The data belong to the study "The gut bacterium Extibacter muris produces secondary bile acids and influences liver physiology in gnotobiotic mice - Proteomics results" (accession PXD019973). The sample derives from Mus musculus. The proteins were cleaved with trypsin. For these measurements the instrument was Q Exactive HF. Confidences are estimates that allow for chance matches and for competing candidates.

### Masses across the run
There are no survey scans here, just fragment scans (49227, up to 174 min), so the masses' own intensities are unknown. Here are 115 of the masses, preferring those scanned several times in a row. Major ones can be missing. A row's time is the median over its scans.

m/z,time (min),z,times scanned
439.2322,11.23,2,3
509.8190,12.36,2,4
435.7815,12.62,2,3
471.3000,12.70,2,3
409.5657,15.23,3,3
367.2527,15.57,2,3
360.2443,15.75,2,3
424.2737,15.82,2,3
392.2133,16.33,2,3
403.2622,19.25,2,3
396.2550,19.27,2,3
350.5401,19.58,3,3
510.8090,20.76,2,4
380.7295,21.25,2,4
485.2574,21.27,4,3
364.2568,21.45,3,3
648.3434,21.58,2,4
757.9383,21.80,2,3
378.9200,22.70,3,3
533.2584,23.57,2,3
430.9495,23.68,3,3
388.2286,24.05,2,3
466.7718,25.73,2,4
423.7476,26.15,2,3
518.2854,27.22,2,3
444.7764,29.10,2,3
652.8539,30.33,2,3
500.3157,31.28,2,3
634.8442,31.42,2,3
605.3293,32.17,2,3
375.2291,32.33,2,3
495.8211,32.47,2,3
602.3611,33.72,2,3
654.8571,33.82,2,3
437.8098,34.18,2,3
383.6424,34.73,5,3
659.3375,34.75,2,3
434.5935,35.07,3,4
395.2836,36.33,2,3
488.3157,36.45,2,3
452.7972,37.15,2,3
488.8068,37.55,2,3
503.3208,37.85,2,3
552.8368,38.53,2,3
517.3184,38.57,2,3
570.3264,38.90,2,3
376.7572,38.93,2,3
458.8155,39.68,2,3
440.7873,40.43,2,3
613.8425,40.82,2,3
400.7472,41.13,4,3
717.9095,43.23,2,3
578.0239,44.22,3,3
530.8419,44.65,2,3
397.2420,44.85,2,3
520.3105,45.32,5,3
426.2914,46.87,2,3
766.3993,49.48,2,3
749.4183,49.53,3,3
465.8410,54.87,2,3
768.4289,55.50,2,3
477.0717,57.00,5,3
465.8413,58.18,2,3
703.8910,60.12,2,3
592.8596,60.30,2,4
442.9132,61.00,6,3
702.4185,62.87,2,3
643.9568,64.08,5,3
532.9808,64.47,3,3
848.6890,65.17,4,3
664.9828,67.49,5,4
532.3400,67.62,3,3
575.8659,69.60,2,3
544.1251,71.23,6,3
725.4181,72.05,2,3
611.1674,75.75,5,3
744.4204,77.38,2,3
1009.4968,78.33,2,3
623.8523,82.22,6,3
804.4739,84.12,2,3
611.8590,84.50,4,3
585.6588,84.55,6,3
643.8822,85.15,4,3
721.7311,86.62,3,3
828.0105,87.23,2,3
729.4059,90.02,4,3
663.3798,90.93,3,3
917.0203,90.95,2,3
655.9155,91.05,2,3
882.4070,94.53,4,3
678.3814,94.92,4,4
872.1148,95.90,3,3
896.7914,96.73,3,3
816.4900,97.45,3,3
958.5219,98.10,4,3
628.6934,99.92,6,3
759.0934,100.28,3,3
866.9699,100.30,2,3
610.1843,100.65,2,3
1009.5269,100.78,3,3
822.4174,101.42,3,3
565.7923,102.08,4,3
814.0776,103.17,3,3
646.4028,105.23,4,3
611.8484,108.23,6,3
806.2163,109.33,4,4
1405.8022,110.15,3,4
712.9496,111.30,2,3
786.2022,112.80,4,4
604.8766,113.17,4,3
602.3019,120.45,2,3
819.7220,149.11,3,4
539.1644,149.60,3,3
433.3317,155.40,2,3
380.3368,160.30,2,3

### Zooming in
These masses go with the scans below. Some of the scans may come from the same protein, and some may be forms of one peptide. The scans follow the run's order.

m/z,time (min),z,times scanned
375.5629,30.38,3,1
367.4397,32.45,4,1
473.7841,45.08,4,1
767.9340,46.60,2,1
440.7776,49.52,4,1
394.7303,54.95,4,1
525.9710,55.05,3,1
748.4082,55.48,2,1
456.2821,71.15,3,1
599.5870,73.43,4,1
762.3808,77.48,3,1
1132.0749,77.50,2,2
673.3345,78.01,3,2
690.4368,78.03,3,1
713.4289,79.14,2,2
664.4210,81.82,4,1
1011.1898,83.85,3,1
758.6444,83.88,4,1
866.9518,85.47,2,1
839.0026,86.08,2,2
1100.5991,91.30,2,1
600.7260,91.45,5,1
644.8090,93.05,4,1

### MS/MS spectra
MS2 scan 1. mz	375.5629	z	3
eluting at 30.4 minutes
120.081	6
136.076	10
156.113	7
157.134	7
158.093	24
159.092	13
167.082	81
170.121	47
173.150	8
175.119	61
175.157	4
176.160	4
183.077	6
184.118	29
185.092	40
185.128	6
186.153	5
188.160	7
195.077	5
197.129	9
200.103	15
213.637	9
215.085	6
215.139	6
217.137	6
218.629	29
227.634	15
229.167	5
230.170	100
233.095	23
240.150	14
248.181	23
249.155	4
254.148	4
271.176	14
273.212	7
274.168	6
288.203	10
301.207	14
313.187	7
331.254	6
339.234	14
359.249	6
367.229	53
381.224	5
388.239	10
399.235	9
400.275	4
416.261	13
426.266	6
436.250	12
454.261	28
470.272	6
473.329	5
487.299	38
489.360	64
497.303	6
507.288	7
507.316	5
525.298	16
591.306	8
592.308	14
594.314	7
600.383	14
Fragment matches: 175.119 [y1 +R], 288.203 [y2 +L], 416.261 [y3 +Q], 487.299 [y4 +A], 600.383 [y5 +L], 367.229 [b1 +[TMT6plex]-H], 184.118 [b1^2], 454.261 [b2 +S], 227.634 [b2^2], 525.298 [b3 +A], 158.093 [y1-17], 271.176 [y2-17], 399.235 [y3-17], 470.272 [y4-17], 436.250 [b2-18], 218.629 [b2-18^2], 507.288 [b3-18], 254.148 [b3-18^2], 339.234 [a1], 426.266 [a2], 497.303 [a3], 313.187 [internal LAQ], 230.170 [intact tag]
Top candidate: [TMT6plex]-HSALAQLR
Confidence: 0.99

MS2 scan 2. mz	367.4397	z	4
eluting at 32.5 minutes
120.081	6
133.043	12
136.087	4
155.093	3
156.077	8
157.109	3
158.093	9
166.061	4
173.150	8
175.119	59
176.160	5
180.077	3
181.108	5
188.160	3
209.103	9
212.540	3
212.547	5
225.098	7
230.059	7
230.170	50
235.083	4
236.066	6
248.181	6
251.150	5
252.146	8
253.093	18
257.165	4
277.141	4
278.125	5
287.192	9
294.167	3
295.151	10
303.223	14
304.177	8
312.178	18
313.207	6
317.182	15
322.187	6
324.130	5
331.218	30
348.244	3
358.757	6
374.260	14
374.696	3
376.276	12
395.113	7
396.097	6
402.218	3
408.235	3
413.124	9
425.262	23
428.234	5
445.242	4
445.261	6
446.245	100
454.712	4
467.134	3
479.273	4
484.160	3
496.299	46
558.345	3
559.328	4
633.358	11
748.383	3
Fragment matches: 175.119 [y1 +R], 312.178 [y2 +H], 425.262 [y3 +L], 496.299 [y4 +A], 633.358 [y5 +H], 317.182 [y5^2], 748.383 [y6 +D], 374.696 [y6^2], 454.712 [y7^2 +C[Carbamidomethyl]], 331.218 [b1 +[TMT6plex]-T], 446.245 [b2 +D], 559.328 [b3 +L], 157.109 [y1-18], 158.093 [y1-17], 294.167 [y2-18], 295.151 [y2-17], 408.235 [y3-17], 479.273 [y4-17], 428.234 [b2-18], 303.223 [a1], 181.108 [internal HA-28], 209.103 [internal HA], 225.098 [internal DH-28], 251.150 [internal LH], 253.093 [internal DH], 322.187 [internal HAL], 324.130 [internal DHA], 413.124 [internal C[Carbamidomethyl]DH], 484.160 [internal C[Carbamidomethyl]DHA], 133.043 [imm C(cam)], 230.170 [intact tag]
Top candidate: [TMT6plex]-TDLC[Carbamidomethyl]DHALHR
Confidence: 0.99

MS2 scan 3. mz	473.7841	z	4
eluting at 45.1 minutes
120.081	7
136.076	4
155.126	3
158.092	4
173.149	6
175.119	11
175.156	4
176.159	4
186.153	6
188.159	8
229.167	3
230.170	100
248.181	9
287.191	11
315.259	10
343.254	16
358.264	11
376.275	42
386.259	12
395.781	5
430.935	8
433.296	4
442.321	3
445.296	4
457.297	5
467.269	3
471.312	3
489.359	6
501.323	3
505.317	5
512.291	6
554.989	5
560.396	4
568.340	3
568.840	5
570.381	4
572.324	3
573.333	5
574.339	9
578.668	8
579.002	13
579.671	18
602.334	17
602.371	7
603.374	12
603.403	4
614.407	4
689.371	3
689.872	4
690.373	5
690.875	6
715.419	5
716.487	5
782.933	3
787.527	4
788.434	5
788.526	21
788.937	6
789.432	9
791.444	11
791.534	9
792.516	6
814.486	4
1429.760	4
Fragment matches: 376.275 [y1 +K[TMT6plex]], 395.781 [y3^2 +GK[TMT6plex]], 430.935 [y7^3], 287.191 [b1 +[TMT6plex]-G], 386.259 [b2 +V], 602.334 [b4 +SE], 715.419 [b5 +I], 814.486 [b6 +V], 467.269 [b7-18^2], 358.264 [a2], 445.296 [a3], 574.339 [a4], 230.170 [intact tag]
Top candidate: [TMT6plex]-GVSEIVHEGK[TMT6plex]K[TMT6plex] + a sodium ion in place of a proton (+21.982 Da) (site open)
Confidence: 0.90

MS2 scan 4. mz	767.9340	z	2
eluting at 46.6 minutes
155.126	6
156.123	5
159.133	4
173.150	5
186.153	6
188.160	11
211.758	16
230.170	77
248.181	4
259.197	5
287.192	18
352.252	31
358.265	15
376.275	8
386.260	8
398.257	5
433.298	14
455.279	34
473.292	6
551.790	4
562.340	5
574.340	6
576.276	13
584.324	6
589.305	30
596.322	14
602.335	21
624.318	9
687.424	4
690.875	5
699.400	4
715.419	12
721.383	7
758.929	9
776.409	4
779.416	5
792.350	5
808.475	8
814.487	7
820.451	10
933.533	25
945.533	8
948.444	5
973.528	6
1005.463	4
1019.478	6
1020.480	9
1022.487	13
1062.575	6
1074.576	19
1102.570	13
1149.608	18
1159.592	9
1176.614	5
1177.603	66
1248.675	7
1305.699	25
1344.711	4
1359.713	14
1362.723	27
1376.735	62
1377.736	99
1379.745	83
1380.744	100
Fragment matches: -
Top candidate: unidentified

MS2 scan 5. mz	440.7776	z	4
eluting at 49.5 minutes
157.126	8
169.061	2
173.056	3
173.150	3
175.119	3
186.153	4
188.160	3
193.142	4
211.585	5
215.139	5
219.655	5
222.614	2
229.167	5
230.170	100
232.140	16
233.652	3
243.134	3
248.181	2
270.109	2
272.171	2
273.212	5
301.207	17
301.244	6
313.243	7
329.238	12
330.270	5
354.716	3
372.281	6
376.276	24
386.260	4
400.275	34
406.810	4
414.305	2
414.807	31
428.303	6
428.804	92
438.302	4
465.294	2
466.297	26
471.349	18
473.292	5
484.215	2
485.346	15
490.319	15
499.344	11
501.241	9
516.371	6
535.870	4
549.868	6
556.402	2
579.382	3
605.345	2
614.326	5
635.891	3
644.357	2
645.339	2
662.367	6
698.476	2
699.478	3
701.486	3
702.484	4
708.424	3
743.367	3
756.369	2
Fragment matches: 376.276 [y1 +K[TMT6plex]], 490.319 [y2 +N], 605.345 [y3 +D], 662.367 [y4 +G], 301.207 [b1 +[TMT6plex]-A], 400.275 [b2 +V], 499.344 [b3 +V], 428.804 [b4^2 +K[TMT6plex]], 485.346 [b5^2 +L], 549.868 [b6^2 +E], 635.891 [b8^2 +GD], 473.292 [y2-17], 644.357 [y4-18], 645.339 [y4-17], 273.212 [a1], 372.281 [a2], 471.349 [a3], 173.056 [internal GD], 215.139 [internal LE-28], 243.134 [internal LE], 556.402 [internal VVK[TMT6plex]], 230.170 [intact tag]
Top candidate: [TMT6plex]-AVVK[TMT6plex]LEGDNK[TMT6plex]
Confidence: 0.99
Likely also present: [TMT6plex]-VHIEIGPDGR, charge 3, m/z 441.25; its peaks: 175.119 [y1], 232.140 [y2], 466.297 [b2], 501.241 [y5], 579.382 [b3], 614.326 [y6], 708.424 [b4], 743.367 [y7]

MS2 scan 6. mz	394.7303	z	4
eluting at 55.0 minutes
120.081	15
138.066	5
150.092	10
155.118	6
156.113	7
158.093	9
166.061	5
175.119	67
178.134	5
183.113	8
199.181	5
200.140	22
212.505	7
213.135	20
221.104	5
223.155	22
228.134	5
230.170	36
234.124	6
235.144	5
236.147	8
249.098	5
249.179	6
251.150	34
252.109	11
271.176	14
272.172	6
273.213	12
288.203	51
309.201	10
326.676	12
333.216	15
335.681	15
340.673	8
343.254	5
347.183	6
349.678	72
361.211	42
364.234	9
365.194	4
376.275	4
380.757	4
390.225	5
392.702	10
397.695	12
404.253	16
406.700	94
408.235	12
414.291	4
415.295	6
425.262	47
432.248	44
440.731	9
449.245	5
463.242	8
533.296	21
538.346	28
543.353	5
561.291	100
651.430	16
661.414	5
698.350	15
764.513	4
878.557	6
Fragment matches: 175.119 [y1 +R], 288.203 [y2 +L], 425.262 [y3 +H], 213.135 [y3^2], 538.346 [y4 +L], 651.430 [y5 +L], 764.513 [y6 +L], 878.557 [y7 +N], 361.211 [b1 +[TMT6plex]-M], 432.248 [b2 +A], 561.291 [b3 +E], 698.350 [b4 +H], 349.678 [b4^2], 406.700 [b5^2 +N], 463.242 [b6^2 +L], 158.093 [y1-17], 271.176 [y2-17], 408.235 [y3-17], 340.673 [b4-18^2], 397.695 [b5-18^2], 333.216 [a1], 404.253 [a2], 533.296 [a3], 390.225 [prec-18^4], 200.140 [internal NL-28], 223.155 [internal LH-28], 228.134 [internal NL], 251.150 [internal LH], 252.109 [internal HN], 364.234 [internal LLH], 365.194 [internal HNL], 230.170 [intact tag]
Top candidate: [TMT6plex]-MAEHNLLLHLR
Confidence: 0.99

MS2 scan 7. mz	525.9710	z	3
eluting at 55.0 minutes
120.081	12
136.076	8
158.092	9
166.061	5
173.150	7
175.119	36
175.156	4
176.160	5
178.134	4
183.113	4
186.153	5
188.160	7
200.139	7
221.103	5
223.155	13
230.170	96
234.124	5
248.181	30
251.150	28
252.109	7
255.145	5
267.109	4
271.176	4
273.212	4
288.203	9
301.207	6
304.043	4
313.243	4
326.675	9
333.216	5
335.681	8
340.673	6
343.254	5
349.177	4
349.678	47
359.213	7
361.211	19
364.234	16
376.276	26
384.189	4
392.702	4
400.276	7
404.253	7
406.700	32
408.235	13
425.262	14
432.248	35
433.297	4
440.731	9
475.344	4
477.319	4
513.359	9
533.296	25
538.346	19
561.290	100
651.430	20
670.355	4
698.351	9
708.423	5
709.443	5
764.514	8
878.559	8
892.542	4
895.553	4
Same neutral mass as scan 6, in a different charge state and at about the same time. Shared peaks include that scan's b5^2, y1, y2, y3, y4, y5, y6 and y7.
Fragment matches: 175.119 [y1 +R], 288.203 [y2 +L], 425.262 [y3 +H], 538.346 [y4 +L], 651.430 [y5 +L], 764.514 [y6 +L], 878.559 [y7 +N], 361.211 [b1 +[TMT6plex]-M], 432.248 [b2 +A], 561.290 [b3 +E], 698.351 [b4 +H], 349.678 [b4^2], 406.700 [b5^2 +N], 158.092 [y1-17], 271.176 [y2-17], 408.235 [y3-17], 340.673 [b4-18^2], 333.216 [a1], 404.253 [a2], 533.296 [a3], 670.355 [a4], 223.155 [internal LH-28], 251.150 [internal LH], 252.109 [internal HN], 267.109 [internal EH], 364.234 [internal LLH], 477.319 [internal LLLH], 230.170 [intact tag]
Top candidate: [TMT6plex]-MAEHNLLLHLR
Confidence: 0.99

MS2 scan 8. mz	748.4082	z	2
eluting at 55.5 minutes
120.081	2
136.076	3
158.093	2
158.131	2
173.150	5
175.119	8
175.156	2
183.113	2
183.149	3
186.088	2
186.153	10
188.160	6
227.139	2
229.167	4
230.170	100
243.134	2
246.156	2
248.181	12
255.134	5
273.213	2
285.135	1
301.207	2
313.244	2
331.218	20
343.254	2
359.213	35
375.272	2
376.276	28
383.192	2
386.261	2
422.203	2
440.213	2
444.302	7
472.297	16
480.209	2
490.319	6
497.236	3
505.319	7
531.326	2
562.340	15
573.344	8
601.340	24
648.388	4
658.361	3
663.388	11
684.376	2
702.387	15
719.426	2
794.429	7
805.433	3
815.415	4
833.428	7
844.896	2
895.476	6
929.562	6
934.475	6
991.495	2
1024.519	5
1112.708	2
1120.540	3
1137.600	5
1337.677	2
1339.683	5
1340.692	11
Fragment matches: 376.276 [y1 +K[TMT6plex]], 505.319 [y2 +E], 562.340 [y3 +G], 663.388 [y4 +T], 794.429 [y5 +M], 895.476 [y6 +T], 1024.519 [y7 +E], 1137.600 [y8 +L], 359.213 [b1 +[TMT6plex]-E], 472.297 [b2 +L], 601.340 [b3 +E], 702.387 [b4 +T], 833.428 [b5 +M], 934.475 [b6 +T], 991.495 [b7 +G], 1120.540 [b8 +E], 684.376 [b4-18], 815.415 [b5-18], 331.218 [a1], 444.302 [a2], 573.344 [a3], 805.433 [a5], 243.134 [internal LE], 230.170 [intact tag]
Top candidate: [TMT6plex]-ELETMTGEK[TMT6plex]
Confidence: 0.99

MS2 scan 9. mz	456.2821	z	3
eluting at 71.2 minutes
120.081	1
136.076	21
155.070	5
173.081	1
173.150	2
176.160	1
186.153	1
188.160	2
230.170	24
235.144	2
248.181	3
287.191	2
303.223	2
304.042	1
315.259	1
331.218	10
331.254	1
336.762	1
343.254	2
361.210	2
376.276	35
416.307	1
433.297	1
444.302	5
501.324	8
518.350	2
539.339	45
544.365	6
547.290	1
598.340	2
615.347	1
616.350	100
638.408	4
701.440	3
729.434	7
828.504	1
Fragment matches: 376.276 [y1 +K[TMT6plex]], 539.339 [y2 +Y], 638.408 [y3 +V], 331.218 [b1 +[TMT6plex]-T], 444.302 [b2 +L], 501.324 [b3 +G], 616.350 [b4 +D], 729.434 [b5 +I], 828.504 [b6 +V], 598.340 [b4-18], 303.223 [a1], 416.307 [a2], 701.440 [a5], 136.076 [imm Y], 230.170 [intact tag]
Top candidate: [TMT6plex]-TLGDIVYK[TMT6plex]
Confidence: 0.99

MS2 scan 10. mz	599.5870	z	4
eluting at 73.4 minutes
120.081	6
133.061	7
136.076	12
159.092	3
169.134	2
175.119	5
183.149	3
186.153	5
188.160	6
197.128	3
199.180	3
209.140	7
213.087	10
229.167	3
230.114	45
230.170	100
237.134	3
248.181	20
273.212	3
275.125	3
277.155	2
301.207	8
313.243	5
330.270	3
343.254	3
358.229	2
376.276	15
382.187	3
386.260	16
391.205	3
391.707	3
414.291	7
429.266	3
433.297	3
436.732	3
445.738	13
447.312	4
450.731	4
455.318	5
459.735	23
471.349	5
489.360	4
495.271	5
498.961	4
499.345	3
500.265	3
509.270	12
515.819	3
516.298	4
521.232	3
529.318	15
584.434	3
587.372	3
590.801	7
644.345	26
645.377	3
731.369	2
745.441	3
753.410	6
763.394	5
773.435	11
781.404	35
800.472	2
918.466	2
Fragment matches: 376.276 [y1 +K[TMT6plex]], 447.312 [y2 +A], 301.207 [b1 +[TMT6plex]-A], 414.291 [b2 +L], 529.318 [b3 +D], 273.212 [a1], 230.170 [intact tag]
Top candidate: [TMT6plex]-ALDLLMESNAIIQSM[Oxidation]AAK[TMT6plex] as its M+2 isotope
Confidence: 0.50

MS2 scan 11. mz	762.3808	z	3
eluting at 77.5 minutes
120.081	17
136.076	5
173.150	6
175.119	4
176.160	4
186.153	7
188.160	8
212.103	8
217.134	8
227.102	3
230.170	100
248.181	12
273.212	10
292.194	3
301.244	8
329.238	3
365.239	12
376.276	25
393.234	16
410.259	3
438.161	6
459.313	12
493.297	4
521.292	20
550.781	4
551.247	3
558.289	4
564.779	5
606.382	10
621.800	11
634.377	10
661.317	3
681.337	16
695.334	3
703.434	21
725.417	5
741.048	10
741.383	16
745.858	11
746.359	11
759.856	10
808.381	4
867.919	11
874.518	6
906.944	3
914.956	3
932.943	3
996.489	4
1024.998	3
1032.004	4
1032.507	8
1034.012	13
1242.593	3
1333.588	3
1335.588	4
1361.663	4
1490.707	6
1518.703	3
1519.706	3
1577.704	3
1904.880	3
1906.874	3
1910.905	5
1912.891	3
Fragment matches: 376.276 [y1 +K[TMT6plex]], 393.234 [b1 +[TMT6plex]-Y], 521.292 [b2 +Q], 634.377 [b3 +L], 1242.593 [b8], 1518.703 [b10 +FE], 459.313 [y2-64], 703.434 [y4-64], 365.239 [a1], 493.297 [a2], 606.382 [a3], 1490.707 [a10], 741.048 [prec-64^3], 120.081 [imm F], 136.076 [imm Y], 230.170 [intact tag], 741.383 [prec-64^3+i], 1519.706 [b10+i]
Top candidate: [TMT6plex]-YQLQSQENFEPFM[Oxidation]K[TMT6plex] plus a sodium ion in place of a proton (+21.982 Da), site not determined
Confidence: 0.40

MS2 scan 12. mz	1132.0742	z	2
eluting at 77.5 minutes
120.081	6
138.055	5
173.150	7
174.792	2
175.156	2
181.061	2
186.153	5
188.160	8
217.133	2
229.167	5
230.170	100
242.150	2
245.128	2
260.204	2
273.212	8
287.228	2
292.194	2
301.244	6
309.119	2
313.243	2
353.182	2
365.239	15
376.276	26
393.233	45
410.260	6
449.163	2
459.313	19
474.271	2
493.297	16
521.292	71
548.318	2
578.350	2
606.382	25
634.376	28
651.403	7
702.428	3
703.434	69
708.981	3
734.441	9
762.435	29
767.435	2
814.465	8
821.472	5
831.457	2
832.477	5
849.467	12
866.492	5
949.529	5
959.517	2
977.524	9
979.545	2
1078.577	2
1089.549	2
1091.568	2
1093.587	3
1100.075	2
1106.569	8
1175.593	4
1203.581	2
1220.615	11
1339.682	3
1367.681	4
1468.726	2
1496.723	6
Fragment matches: 376.276 [y1 +K[TMT6plex]], 767.435 [y4 +PFM[Oxidation]], 393.233 [b1 +[TMT6plex]-Y], 521.292 [b2 +Q], 634.376 [b3 +L], 762.435 [b4 +Q], 849.467 [b5 +S], 977.524 [b6 +Q], 1106.569 [b7 +E], 1220.615 [b8 +N], 1367.681 [b9 +F], 1496.723 [b10 +E], 459.313 [y2-64], 703.434 [y4-64], 832.477 [y5-64], 979.545 [y6-64], 1093.587 [y7-64], 831.457 [b5-18], 959.517 [b6-18], 1089.549 [b7-17], 1203.581 [b8-17], 365.239 [a1], 493.297 [a2], 606.382 [a3], 734.441 [a4], 821.472 [a5], 949.529 [a6], 1078.577 [a7], 1339.682 [a9], 1468.726 [a10], 1100.075 [prec-64^2], 217.133 [internal PF-28], 242.150 [internal QL], 245.128 [internal PF], 120.081 [imm F], 230.170 [intact tag]
Top candidate: [TMT6plex]-YQLQSQENFEPFM[Oxidation]K[TMT6plex]
Confidence: 0.99

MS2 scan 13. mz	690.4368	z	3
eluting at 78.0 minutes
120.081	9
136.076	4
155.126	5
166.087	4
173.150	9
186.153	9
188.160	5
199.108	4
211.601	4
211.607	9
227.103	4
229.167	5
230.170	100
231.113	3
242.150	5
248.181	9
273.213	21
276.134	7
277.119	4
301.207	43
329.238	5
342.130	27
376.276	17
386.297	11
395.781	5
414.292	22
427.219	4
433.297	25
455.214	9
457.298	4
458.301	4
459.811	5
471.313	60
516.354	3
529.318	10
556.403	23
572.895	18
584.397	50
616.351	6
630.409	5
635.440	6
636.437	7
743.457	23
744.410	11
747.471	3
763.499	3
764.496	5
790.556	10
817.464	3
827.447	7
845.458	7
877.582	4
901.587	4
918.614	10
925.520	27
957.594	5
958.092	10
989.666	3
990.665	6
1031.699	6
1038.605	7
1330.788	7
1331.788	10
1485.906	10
Fragment matches: 376.276 [y1 +K[TMT6plex]], 433.297 [y2 +G], 790.556 [y3 +K[TMT6plex]], 395.781 [y3^2], 918.614 [y4 +Q], 459.811 [y4^2], 1031.699 [y5 +I], 516.354 [y5^2], 572.895 [y6^2 +L], 630.409 [y7^2 +D], 1485.906 [y9 +PE], 743.457 [y9^2], 301.207 [b1 +[TMT6plex]-A], 414.292 [b2 +I], 471.313 [b3 +G], 584.397 [b4 +L], 925.520 [b7 +PED], 1038.605 [b8 +L], 901.587 [y4-17], 273.213 [a1], 386.297 [a2], 556.403 [a4], 199.108 [internal PE-28], 227.103 [internal PE], 242.150 [internal IQ], 342.130 [internal PED], 455.214 [internal LPED], 230.170 [intact tag]
Top candidate: [TMT6plex]-AIGLPEDLIQK[TMT6plex]GK[TMT6plex]
Confidence: 0.99

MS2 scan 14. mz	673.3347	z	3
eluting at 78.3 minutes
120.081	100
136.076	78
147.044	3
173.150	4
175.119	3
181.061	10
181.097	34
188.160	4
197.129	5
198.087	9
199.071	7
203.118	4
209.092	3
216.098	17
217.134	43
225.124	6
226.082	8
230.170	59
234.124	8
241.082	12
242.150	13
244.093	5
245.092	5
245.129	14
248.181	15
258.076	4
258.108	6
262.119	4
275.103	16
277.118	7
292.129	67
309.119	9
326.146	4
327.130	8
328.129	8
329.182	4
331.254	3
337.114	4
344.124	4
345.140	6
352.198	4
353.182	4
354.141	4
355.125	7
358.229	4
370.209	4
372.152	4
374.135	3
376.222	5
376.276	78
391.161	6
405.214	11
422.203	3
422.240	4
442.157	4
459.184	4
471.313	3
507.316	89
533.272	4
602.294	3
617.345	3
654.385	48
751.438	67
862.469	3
Fragment matches: 376.276 [y1 +K[TMT6plex]], 507.316 [y2 +M], 654.385 [y3 +F], 751.438 [y4 +P], 376.222 [y4^2], 292.129 [b2 +YQ], 405.214 [b3 +L], 533.272 [b4 +Q], 862.469 [y5-18], 275.103 [b2-17], 602.294 [b5-18], 198.087 [internal QS-18], 216.098 [internal QS], 217.134 [internal PF-28], 226.082 [internal EN-18], 234.124 [internal NF-28], 242.150 [internal QL], 244.093 [internal EN], 245.129 [internal PF], 258.108 [internal QE], 262.119 [internal NF], 277.118 [internal FE], 327.130 [internal SQE-18], 329.182 [internal LQS], 345.140 [internal SQE], 354.141 [internal QEN-18], 370.209 [internal QLQ], 372.152 [internal QEN], 391.161 [internal ENF], 459.184 [internal SQEN], 120.081 [imm F], 136.076 [imm Y], 230.170 [intact tag]
Top candidate: YQLQSQENFEPFMK[TMT6plex]
Confidence: 0.99

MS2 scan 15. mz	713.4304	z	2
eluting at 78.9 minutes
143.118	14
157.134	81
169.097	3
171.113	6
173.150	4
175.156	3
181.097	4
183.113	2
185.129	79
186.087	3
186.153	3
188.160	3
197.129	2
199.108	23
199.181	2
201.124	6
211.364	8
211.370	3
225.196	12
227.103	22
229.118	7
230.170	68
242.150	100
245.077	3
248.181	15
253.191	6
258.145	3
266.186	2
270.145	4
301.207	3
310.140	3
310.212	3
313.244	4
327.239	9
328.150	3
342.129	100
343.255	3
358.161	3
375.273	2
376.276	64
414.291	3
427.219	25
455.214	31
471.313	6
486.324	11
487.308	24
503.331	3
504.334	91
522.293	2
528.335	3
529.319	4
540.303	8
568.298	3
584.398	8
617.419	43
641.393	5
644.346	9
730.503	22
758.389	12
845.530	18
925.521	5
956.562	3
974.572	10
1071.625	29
Fragment matches: 376.276 [y1 +K[TMT6plex]], 504.334 [y2 +Q], 617.419 [y3 +I], 730.503 [y4 +L], 845.530 [y5 +D], 974.572 [y6 +E], 1071.625 [y7 +P], 185.129 [b2 +AI], 242.150 [b3 +G], 486.324 [y2-18], 487.308 [y2-17], 956.562 [y6-18], 157.134 [a2], 143.118 [internal IG-28], 171.113 [internal IG], 199.108 [internal PE-28], 201.124 [internal DL-28], 227.103 [internal PE], 229.118 [internal DL], 245.077 [internal ED], 342.129 [internal PED], 358.161 [internal EDL], 455.214 [internal LPED], 568.298 [internal PEDLI], 230.170 [intact tag]
Top candidate: AIGLPEDLIQK[TMT6plex]
Confidence: 0.99

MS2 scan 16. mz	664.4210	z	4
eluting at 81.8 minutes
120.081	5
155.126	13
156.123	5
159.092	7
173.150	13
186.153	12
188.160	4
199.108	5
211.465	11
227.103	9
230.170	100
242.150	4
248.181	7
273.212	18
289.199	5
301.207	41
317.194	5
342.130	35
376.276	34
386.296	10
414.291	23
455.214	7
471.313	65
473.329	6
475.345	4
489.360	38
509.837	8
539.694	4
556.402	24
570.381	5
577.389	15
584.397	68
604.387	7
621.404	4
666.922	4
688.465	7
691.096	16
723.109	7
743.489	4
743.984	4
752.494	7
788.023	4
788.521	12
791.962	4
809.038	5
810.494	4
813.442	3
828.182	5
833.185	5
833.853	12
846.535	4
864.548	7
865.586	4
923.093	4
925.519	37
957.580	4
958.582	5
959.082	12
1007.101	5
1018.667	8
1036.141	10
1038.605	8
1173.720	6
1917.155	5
Relative to scan 13, this peptide measures about 585.37 Da heavier. Shared peaks include scan 13's b1, b2, b3, b4, b7, b8 and y1. Moved by the same mass, divided by the ion's charge: that scan's y2 to 1018.667 (y5 here), y3^2 to 688.465 (y6^2 here), y4^2 to 752.494 (y7^2 here), y5^2 to 809.038 (y8^2 here), y6^2 to 865.586 (y9^2 here).
Fragment matches: 376.276 [y1 +K[TMT6plex]], 489.360 [y2 +I], 604.387 [y3 +D], 1018.667 [y5 +GK[TMT6plex]], 509.837 [y5^2], 688.465 [y6^2 +K[TMT6plex]], 752.494 [y7^2 +Q], 809.038 [y8^2 +I], 539.694 [y8^3], 865.586 [y9^2 +L], 577.389 [y9^3], 923.093 [y10^2 +D], 1036.141 [y12^2 +PE], 691.096 [y12^3], 301.207 [b1 +[TMT6plex]-A], 414.291 [b2 +I], 471.313 [b3 +G], 584.397 [b4 +L], 810.494 [b6 +PE], 925.519 [b7 +D], 1038.605 [b8 +L], 743.489 [y7-18^2], 743.984 [y7-17^2], 273.212 [a1], 386.296 [a2], 556.402 [a4], 199.108 [internal PE-28], 227.103 [internal PE], 242.150 [internal IQ], 342.130 [internal PED], 455.214 [internal LPED], 230.170 [intact tag]
Top candidate: [TMT6plex]-AIGLPEDLIQK[TMT6plex]GK[TMT6plex]DIK[TMT6plex]
Confidence: 0.99

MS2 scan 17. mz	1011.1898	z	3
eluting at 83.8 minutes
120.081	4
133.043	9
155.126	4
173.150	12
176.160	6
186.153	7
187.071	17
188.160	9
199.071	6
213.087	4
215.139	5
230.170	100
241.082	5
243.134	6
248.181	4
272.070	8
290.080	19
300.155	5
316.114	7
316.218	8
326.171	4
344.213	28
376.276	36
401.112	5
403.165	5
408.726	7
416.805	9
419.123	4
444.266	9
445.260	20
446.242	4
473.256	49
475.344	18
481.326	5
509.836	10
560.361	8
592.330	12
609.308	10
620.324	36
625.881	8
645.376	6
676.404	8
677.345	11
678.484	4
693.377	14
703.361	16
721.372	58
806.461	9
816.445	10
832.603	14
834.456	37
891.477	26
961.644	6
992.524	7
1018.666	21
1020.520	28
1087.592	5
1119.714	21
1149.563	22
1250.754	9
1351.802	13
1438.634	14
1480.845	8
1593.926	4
Fragment matches: 376.276 [y1 +K[TMT6plex]], 475.344 [y2 +V], 832.603 [y3 +K[TMT6plex]], 416.805 [y3^2], 961.644 [y4 +E], 481.326 [y4^2], 1018.666 [y5 +G], 509.836 [y5^2], 1119.714 [y6 +T], 560.361 [y6^2], 1250.754 [y7 +M], 625.881 [y7^2], 1351.802 [y8 +T], 676.404 [y8^2], 1480.845 [y9 +E], 1593.926 [y10 +L], 344.213 [b1 +[TMT6plex]-N], 473.256 [b2 +E], 620.324 [b3 +F], 721.372 [b4 +T], 834.456 [b5 +L], 891.477 [b6 +G], 1020.520 [b7 +E], 1149.563 [b8 +E], 1438.634 [b10 +C[Carbamidomethyl]E], 703.361 [b4-18], 816.445 [b5-18], 316.218 [a1], 445.260 [a2], 592.330 [a3], 693.377 [a4], 806.461 [a5], 992.524 [a7], 187.071 [internal GE], 215.139 [internal TL], 243.134 [internal EL], 272.070 [internal EC[Carbamidomethyl]-18], 290.080 [internal EC[Carbamidomethyl]], 300.155 [internal LGE], 316.114 [internal GEE], 401.112 [internal EEC[Carbamidomethyl]-18], 403.165 [internal C[Carbamidomethyl]EL], 419.123 [internal EEC[Carbamidomethyl]], 645.376 [internal TGEK[TMT6plex]], 120.081 [imm F], 133.043 [imm C(cam)], 230.170 [intact tag]
Top candidate: [TMT6plex]-NEFTLGEEC[Carbamidomethyl]ELETMTGEK[TMT6plex]VK[TMT6plex]
Confidence: 0.99

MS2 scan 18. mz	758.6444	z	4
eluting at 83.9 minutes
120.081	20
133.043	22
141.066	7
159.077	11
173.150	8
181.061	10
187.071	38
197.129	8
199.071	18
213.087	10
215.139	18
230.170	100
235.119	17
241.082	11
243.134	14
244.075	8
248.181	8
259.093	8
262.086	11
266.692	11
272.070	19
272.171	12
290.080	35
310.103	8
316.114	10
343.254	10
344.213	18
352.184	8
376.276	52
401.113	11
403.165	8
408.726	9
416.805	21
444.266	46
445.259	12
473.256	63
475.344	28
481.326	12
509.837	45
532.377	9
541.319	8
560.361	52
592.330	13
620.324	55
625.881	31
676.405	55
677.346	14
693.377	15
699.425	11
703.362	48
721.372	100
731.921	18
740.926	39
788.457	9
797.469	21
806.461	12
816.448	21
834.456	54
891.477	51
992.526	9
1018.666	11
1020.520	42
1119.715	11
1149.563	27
The same neutral mass as scan 17, at another charge and at about the same time. The peaks in common include scan 17's y3^2, y4^2, y5, y5^2, y6, y6^2, y7^2 and y8^2.
Fragment matches: 376.276 [y1 +K[TMT6plex]], 475.344 [y2 +V], 416.805 [y3^2 +K[TMT6plex]], 481.326 [y4^2 +E], 1018.666 [y5 +G], 509.837 [y5^2], 1119.715 [y6 +T], 560.361 [y6^2], 625.881 [y7^2 +M], 676.405 [y8^2 +T], 740.926 [y9^2 +E], 797.469 [y10^2 +L], 344.213 [b1 +[TMT6plex]-N], 473.256 [b2 +E], 620.324 [b3 +F], 721.372 [b4 +T], 834.456 [b5 +L], 891.477 [b6 +G], 1020.520 [b7 +E], 1149.563 [b8 +E], 731.921 [y9-18^2], 788.457 [y10-18^2], 703.362 [b4-18], 816.448 [b5-18], 445.259 [a2], 592.330 [a3], 693.377 [a4], 806.461 [a5], 992.526 [a7], 141.066 [internal TG-18], 159.077 [internal TG], 187.071 [internal GE], 197.129 [internal TL-18], 215.139 [internal TL], 241.082 [internal EE-18], 243.134 [internal EL], 259.093 [internal EE], 262.086 [internal EC[Carbamidomethyl]-28], 272.070 [internal EC[Carbamidomethyl]-18], 290.080 [internal EC[Carbamidomethyl]], 316.114 [internal GEE], 403.165 [internal C[Carbamidomethyl]EL], 120.081 [imm F], 133.043 [imm C(cam)], 230.170 [intact tag]
Top candidate: [TMT6plex]-NEFTLGEEC[Carbamidomethyl]ELETMTGEK[TMT6plex]VK[TMT6plex]
Confidence: 0.99

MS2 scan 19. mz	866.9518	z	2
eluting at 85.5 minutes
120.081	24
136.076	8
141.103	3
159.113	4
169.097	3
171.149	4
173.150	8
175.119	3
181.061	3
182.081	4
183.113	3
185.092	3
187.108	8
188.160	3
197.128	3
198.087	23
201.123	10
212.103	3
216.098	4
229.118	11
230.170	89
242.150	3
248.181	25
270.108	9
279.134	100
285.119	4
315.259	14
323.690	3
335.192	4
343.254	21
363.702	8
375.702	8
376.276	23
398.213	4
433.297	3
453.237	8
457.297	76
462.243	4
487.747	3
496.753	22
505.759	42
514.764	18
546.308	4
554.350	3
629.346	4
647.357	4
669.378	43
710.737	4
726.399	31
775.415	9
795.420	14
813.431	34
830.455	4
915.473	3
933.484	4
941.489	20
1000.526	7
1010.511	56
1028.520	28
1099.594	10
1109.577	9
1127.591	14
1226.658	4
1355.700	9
Fragment matches: 182.081 [y1 +Y], 279.134 [y2 +P], 343.254 [b1 +[TMT6plex]-I], 457.297 [b2 +N], 554.350 [b3 +P], 669.378 [b4 +D], 726.399 [b5 +G], 813.431 [b6 +S], 941.489 [b7 +Q], 1028.520 [b8 +S], 1127.591 [b9 +V], 1226.658 [b10 +V], 1355.700 [b11 +E], 795.420 [b6-18], 1010.511 [b8-18], 1109.577 [b9-18], 315.259 [a1], 1000.526 [a8], 1099.594 [a9], 159.113 [internal SV-28], 169.097 [internal SV-18], 187.108 [internal SV], 197.128 [internal VP], 198.087 [internal SQ-18], 201.123 [internal VE-28], 212.103 [internal NP], 216.098 [internal SQ], 229.118 [internal VE], 270.108 [internal PDG], 136.076 [imm Y], 230.170 [intact tag]
Top candidate: [TMT6plex]-INPDGSQSVVEVPY
Confidence: 0.99

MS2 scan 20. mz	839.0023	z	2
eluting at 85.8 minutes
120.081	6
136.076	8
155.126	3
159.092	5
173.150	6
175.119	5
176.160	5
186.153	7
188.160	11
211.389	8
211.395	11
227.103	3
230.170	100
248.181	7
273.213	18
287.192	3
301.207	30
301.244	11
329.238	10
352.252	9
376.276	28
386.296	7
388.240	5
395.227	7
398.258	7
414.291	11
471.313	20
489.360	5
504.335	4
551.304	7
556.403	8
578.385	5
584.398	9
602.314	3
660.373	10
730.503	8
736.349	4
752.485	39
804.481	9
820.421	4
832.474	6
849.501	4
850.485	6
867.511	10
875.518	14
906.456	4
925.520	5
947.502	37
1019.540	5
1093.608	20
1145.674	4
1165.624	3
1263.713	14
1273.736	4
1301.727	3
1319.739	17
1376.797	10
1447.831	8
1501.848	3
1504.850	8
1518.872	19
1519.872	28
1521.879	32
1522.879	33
Compared with scan 15, the neutral mass is about 251.14 Da heavier. Recurring here: that scan's y1, y2 and y4.
Fragment matches: 376.276 [y1 +K[TMT6plex]], 504.335 [y2 +Q], 730.503 [y4 +LI], 867.511 [y5 +D[Cation:Na]], 1093.608 [y7 +PE], 1263.713 [y9 +GL], 1376.797 [y10 +I], 301.207 [b1 +[TMT6plex]-A], 414.291 [b2 +I], 471.313 [b3 +G], 584.398 [b4 +L], 947.502 [b7 +PED[Cation:Na]], 1301.727 [b10 +LIQ], 849.501 [y5-18], 850.485 [y5-17], 273.213 [a1], 386.296 [a2], 556.403 [a4], 1273.736 [a10], 230.170 [intact tag]
Top candidate: [TMT6plex]-AIGLPEDLIQK[TMT6plex], carrying a sodium ion in place of a proton (+21.982 Da) at an undetermined site
Confidence: 0.90

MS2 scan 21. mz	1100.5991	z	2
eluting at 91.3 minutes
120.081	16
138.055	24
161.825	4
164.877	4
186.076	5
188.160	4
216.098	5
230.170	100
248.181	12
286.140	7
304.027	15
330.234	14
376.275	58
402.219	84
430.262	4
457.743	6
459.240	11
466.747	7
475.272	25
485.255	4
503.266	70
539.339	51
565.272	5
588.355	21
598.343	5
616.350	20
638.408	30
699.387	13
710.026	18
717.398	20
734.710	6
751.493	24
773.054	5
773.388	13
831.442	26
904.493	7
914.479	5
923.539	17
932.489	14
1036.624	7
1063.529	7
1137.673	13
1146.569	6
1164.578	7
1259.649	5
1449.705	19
Relative to scan 9, this peptide measures about 833.36 Da heavier. Shared peaks include scan 9's y1, y2 and y3. Moved by the same mass: that scan's b1 to 1164.578 (b9 here), b4 to 1449.705 (b12 here).
Fragment matches: 376.275 [y1 +K[TMT6plex]], 539.339 [y2 +Y], 638.408 [y3 +V], 751.493 [y4 +I], 923.539 [y6 +GD], 1036.624 [y7 +L], 1137.673 [y8 +T], 402.219 [b2 +[TMT6plex]-GD], 503.266 [b3 +T], 616.350 [b4 +I], 717.398 [b5 +T], 831.442 [b6 +N], 932.489 [b7 +T], 1063.529 [b8 +M], 1164.578 [b9 +T], 1449.705 [b12 +LGD], 485.255 [b3-18], 598.343 [b4-18], 699.387 [b5-18], 914.479 [b7-18], 1146.569 [b9-18], 1259.649 [b10-18], 475.272 [a3], 588.355 [a4], 904.493 [a7], 216.098 [internal TN], 286.140 [internal LGD], 230.170 [intact tag]
Top candidate: [TMT6plex]-GDTITNTMTLGDIVYK[TMT6plex]
Confidence: 0.99

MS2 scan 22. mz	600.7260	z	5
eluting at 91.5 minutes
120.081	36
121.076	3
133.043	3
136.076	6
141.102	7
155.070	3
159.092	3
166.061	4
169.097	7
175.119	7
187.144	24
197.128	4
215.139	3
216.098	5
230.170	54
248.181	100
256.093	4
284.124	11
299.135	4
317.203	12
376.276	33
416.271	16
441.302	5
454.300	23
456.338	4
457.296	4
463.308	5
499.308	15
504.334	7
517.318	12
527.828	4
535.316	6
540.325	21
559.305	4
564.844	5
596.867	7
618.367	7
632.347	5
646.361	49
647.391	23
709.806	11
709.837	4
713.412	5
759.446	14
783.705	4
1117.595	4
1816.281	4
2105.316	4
Fragment matches: 175.119 [y1 +R], 454.300 [y5^2], 540.325 [y7^2 +GD], 596.867 [y8^2 +L], 647.391 [y9^2 +T], 317.203 [b1 +[TMT6plex]-S], 416.271 [b2 +V], 517.318 [b3 +T], 646.361 [b4 +E], 759.446 [b5 +L], 499.308 [b3-18], 618.367 [a4], 136.076 [imm Y], 230.170 [intact tag]
Top candidate: [TMT6plex]-SVTELNGDTITNTMTLGDIVYK[TMT6plex]R
Confidence: 0.90

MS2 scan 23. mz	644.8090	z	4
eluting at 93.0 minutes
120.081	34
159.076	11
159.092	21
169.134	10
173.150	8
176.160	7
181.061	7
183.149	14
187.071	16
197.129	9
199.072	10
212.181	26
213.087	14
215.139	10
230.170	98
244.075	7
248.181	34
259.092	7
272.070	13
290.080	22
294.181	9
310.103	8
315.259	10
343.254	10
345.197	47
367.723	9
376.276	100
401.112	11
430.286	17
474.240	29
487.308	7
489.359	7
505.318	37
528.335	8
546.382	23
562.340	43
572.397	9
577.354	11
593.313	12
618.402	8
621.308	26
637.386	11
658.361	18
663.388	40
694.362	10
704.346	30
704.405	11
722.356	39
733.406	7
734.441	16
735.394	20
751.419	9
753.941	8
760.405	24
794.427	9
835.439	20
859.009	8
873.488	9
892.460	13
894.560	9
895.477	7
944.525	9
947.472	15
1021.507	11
Compared with scan 8, the neutral mass is about 1080.41 Da heavier. Recurring here: scan 8's y1, y2, y3, y4, y5 and y6.
Fragment matches: 376.276 [y1 +K[TMT6plex]], 505.318 [y2 +E], 562.340 [y3 +G], 663.388 [y4 +T], 794.427 [y5 +M], 895.477 [y6 +T], 345.197 [b1 +[TMT6plex]-N[Deamidated]], 474.240 [b2 +E], 621.308 [b3 +F], 722.356 [b4 +T], 835.439 [b5 +L], 892.460 [b6 +G], 1021.507 [b7 +E], 487.308 [y2-18], 704.346 [b4-18], 593.313 [a3], 694.362 [a4], 159.076 [internal TG], 187.071 [internal GE], 197.129 [internal TL-18], 215.139 [internal TL], 259.092 [internal EE], 272.070 [internal EC[Carbamidomethyl]-18], 290.080 [internal EC[Carbamidomethyl]], 120.081 [imm F], 230.170 [intact tag]
Top candidate: [TMT6plex]-N[Deamidated]EFTLGEEC[Carbamidomethyl]ELETMTGEK[TMT6plex]
Confidence: 0.99

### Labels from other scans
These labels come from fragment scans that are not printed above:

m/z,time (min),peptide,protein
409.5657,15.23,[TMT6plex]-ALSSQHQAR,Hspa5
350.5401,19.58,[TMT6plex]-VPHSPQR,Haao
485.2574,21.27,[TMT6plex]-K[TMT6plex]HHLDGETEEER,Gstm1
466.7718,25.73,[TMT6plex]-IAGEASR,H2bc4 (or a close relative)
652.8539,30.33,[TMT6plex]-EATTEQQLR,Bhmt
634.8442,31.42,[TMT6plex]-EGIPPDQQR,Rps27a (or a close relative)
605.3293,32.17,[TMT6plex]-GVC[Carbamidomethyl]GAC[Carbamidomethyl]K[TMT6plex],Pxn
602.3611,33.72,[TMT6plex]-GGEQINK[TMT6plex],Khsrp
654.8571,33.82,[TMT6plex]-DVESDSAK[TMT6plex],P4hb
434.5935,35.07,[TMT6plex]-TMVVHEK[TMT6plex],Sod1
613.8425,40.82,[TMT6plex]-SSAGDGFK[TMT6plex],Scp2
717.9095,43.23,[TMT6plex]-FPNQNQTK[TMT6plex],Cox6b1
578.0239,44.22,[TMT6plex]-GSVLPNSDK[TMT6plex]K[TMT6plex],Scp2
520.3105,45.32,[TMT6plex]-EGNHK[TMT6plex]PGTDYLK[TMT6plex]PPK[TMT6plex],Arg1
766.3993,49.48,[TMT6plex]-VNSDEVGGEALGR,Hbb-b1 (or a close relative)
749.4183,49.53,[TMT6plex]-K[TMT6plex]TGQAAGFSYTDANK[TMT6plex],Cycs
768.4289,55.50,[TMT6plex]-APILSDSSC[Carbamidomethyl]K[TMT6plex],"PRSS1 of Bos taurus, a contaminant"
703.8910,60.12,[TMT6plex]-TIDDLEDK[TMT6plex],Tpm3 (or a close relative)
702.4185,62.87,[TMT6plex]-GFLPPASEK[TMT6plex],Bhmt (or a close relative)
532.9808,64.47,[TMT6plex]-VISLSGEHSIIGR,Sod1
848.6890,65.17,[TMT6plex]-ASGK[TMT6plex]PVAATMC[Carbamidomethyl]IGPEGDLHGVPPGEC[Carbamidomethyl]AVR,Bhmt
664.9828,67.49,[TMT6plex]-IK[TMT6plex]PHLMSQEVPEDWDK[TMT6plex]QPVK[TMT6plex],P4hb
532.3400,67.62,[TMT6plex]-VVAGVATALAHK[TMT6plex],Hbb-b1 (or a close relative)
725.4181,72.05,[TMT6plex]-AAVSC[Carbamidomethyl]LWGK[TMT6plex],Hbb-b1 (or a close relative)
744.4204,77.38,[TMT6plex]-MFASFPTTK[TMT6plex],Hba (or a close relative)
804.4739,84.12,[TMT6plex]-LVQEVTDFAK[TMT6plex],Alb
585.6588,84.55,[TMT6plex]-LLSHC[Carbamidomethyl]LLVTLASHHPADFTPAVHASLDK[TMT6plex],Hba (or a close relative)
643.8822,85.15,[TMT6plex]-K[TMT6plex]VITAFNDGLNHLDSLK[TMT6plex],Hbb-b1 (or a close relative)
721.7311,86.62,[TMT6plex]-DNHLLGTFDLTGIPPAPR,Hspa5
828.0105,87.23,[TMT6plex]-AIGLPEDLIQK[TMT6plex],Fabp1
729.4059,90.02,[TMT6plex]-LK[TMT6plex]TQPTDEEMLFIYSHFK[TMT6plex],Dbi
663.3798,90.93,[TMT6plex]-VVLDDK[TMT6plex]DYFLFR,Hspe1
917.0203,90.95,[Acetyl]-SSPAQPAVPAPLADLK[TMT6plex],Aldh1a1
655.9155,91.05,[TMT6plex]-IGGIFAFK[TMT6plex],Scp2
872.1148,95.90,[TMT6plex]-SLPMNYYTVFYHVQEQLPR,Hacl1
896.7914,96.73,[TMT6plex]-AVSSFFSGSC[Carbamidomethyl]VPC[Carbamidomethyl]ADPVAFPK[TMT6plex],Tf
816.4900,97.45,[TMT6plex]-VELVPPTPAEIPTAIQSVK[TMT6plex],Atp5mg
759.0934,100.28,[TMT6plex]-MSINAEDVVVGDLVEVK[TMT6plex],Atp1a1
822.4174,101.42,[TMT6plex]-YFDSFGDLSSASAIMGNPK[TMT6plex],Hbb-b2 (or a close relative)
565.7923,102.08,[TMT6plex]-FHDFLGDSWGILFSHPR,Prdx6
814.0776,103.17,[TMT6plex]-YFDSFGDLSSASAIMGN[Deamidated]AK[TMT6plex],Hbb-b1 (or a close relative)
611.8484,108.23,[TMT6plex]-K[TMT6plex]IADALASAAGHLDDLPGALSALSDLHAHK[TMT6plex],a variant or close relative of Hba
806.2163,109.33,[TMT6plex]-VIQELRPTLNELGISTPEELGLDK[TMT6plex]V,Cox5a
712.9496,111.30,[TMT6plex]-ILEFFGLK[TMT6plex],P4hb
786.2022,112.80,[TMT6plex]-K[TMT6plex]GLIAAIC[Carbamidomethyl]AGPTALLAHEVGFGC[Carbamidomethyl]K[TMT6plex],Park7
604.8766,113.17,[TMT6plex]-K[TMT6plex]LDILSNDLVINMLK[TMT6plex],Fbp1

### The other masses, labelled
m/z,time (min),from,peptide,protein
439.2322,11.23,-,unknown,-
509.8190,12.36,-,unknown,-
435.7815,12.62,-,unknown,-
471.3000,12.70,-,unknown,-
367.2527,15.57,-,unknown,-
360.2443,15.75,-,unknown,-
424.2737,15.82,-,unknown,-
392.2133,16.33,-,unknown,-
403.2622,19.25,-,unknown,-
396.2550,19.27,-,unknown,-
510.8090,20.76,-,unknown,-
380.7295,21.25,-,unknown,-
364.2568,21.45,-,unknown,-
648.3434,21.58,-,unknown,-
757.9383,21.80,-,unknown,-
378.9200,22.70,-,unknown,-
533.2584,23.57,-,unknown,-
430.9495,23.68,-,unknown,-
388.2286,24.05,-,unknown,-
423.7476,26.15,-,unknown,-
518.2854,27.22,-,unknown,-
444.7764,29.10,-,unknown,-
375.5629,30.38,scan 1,[TMT6plex]-HSALAQLR,Gcat
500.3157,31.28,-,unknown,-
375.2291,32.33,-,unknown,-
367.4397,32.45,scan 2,[TMT6plex]-TDLC[Carbamidomethyl]DHALHR,Cnpy2
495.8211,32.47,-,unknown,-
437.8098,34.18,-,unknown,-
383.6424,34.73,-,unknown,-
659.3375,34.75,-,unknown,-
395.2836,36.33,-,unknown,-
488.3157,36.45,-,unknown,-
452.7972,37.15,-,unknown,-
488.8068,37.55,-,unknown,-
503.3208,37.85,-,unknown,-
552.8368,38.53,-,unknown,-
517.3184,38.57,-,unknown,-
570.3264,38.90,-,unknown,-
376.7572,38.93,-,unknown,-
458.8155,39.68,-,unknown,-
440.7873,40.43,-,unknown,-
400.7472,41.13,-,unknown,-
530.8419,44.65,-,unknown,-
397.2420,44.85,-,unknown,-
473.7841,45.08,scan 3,[TMT6plex]-GVSEIVHEGK[TMT6plex]K[TMT6plex] with a sodium ion in place of a proton (+21.982 Da); the site is not settled,Fabp1
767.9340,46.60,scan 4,unknown,-
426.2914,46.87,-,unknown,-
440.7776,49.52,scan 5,[TMT6plex]-AVVK[TMT6plex]LEGDNK[TMT6plex],Fabp1
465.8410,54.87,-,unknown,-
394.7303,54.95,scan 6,[TMT6plex]-MAEHNLLLHLR,Lactb2
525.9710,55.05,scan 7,[TMT6plex]-MAEHNLLLHLR,Lactb2
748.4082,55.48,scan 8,[TMT6plex]-ELETMTGEK[TMT6plex],Fabp1
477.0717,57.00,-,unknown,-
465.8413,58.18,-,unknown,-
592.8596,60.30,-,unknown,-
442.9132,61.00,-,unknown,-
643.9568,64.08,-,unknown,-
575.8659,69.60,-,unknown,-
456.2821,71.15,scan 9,[TMT6plex]-TLGDIVYK[TMT6plex],Fabp1
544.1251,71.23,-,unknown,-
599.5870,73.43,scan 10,[TMT6plex]-ALDLLMESNAIIQSM[Oxidation]AAK[TMT6plex] as its M+2 isotope (uncertain),"Gcat, if the peptide is right"
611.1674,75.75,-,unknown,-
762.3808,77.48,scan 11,[TMT6plex]-YQLQSQENFEPFM[Oxidation]K[TMT6plex] with a sodium ion in place of a proton (+21.982 Da) (unlocalised) (only a guess),"Fabp1, if the peptide is right"
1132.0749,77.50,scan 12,[TMT6plex]-YQLQSQENFEPFM[Oxidation]K[TMT6plex],Fabp1
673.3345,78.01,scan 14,YQLQSQENFEPFMK[TMT6plex],Fabp1
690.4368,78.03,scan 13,[TMT6plex]-AIGLPEDLIQK[TMT6plex]GK[TMT6plex],Fabp1
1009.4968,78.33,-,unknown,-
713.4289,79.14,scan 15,AIGLPEDLIQK[TMT6plex],Fabp1
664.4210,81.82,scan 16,[TMT6plex]-AIGLPEDLIQK[TMT6plex]GK[TMT6plex]DIK[TMT6plex],Fabp1
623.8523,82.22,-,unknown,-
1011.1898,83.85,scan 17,[TMT6plex]-NEFTLGEEC[Carbamidomethyl]ELETMTGEK[TMT6plex]VK[TMT6plex],Fabp1
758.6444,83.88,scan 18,[TMT6plex]-NEFTLGEEC[Carbamidomethyl]ELETMTGEK[TMT6plex]VK[TMT6plex],Fabp1
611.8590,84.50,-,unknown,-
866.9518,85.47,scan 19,[TMT6plex]-INPDGSQSVVEVPY,Cnpy2
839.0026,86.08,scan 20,[TMT6plex]-AIGLPEDLIQK[TMT6plex] with a sodium ion in place of a proton (+21.982 Da) (unlocalised),Fabp1
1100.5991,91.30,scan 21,[TMT6plex]-GDTITNTMTLGDIVYK[TMT6plex],Fabp1
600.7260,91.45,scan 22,[TMT6plex]-SVTELNGDTITNTMTLGDIVYK[TMT6plex]R,Fabp1
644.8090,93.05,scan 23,[TMT6plex]-N[Deamidated]EFTLGEEC[Carbamidomethyl]ELETMTGEK[TMT6plex],Fabp1
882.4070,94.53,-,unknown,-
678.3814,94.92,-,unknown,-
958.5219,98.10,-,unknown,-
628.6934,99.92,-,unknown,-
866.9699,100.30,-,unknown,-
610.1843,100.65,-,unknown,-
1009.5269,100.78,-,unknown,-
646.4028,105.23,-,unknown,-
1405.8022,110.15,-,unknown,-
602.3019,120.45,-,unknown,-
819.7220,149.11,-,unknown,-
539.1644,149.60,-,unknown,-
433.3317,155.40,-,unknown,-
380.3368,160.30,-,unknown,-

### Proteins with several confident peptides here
- Scans 2 and 19: 2 peptides of Protein canopy homolog 2 (Cnpy2, Q9QXT0). These scans cover residues 58-71 and 168-177 of its 182 residues.
- Scans 3, 5, 8, 9, 12, 13, 14, 15, 16, 17, 18, 20, 21, 22 and 23: 12 peptides of Fatty acid-binding protein, liver (Fabp1, P12710). These scans cover residues 7-47, 61-90 and 100-122 of its 127 residues. Scan 11 may belong here too.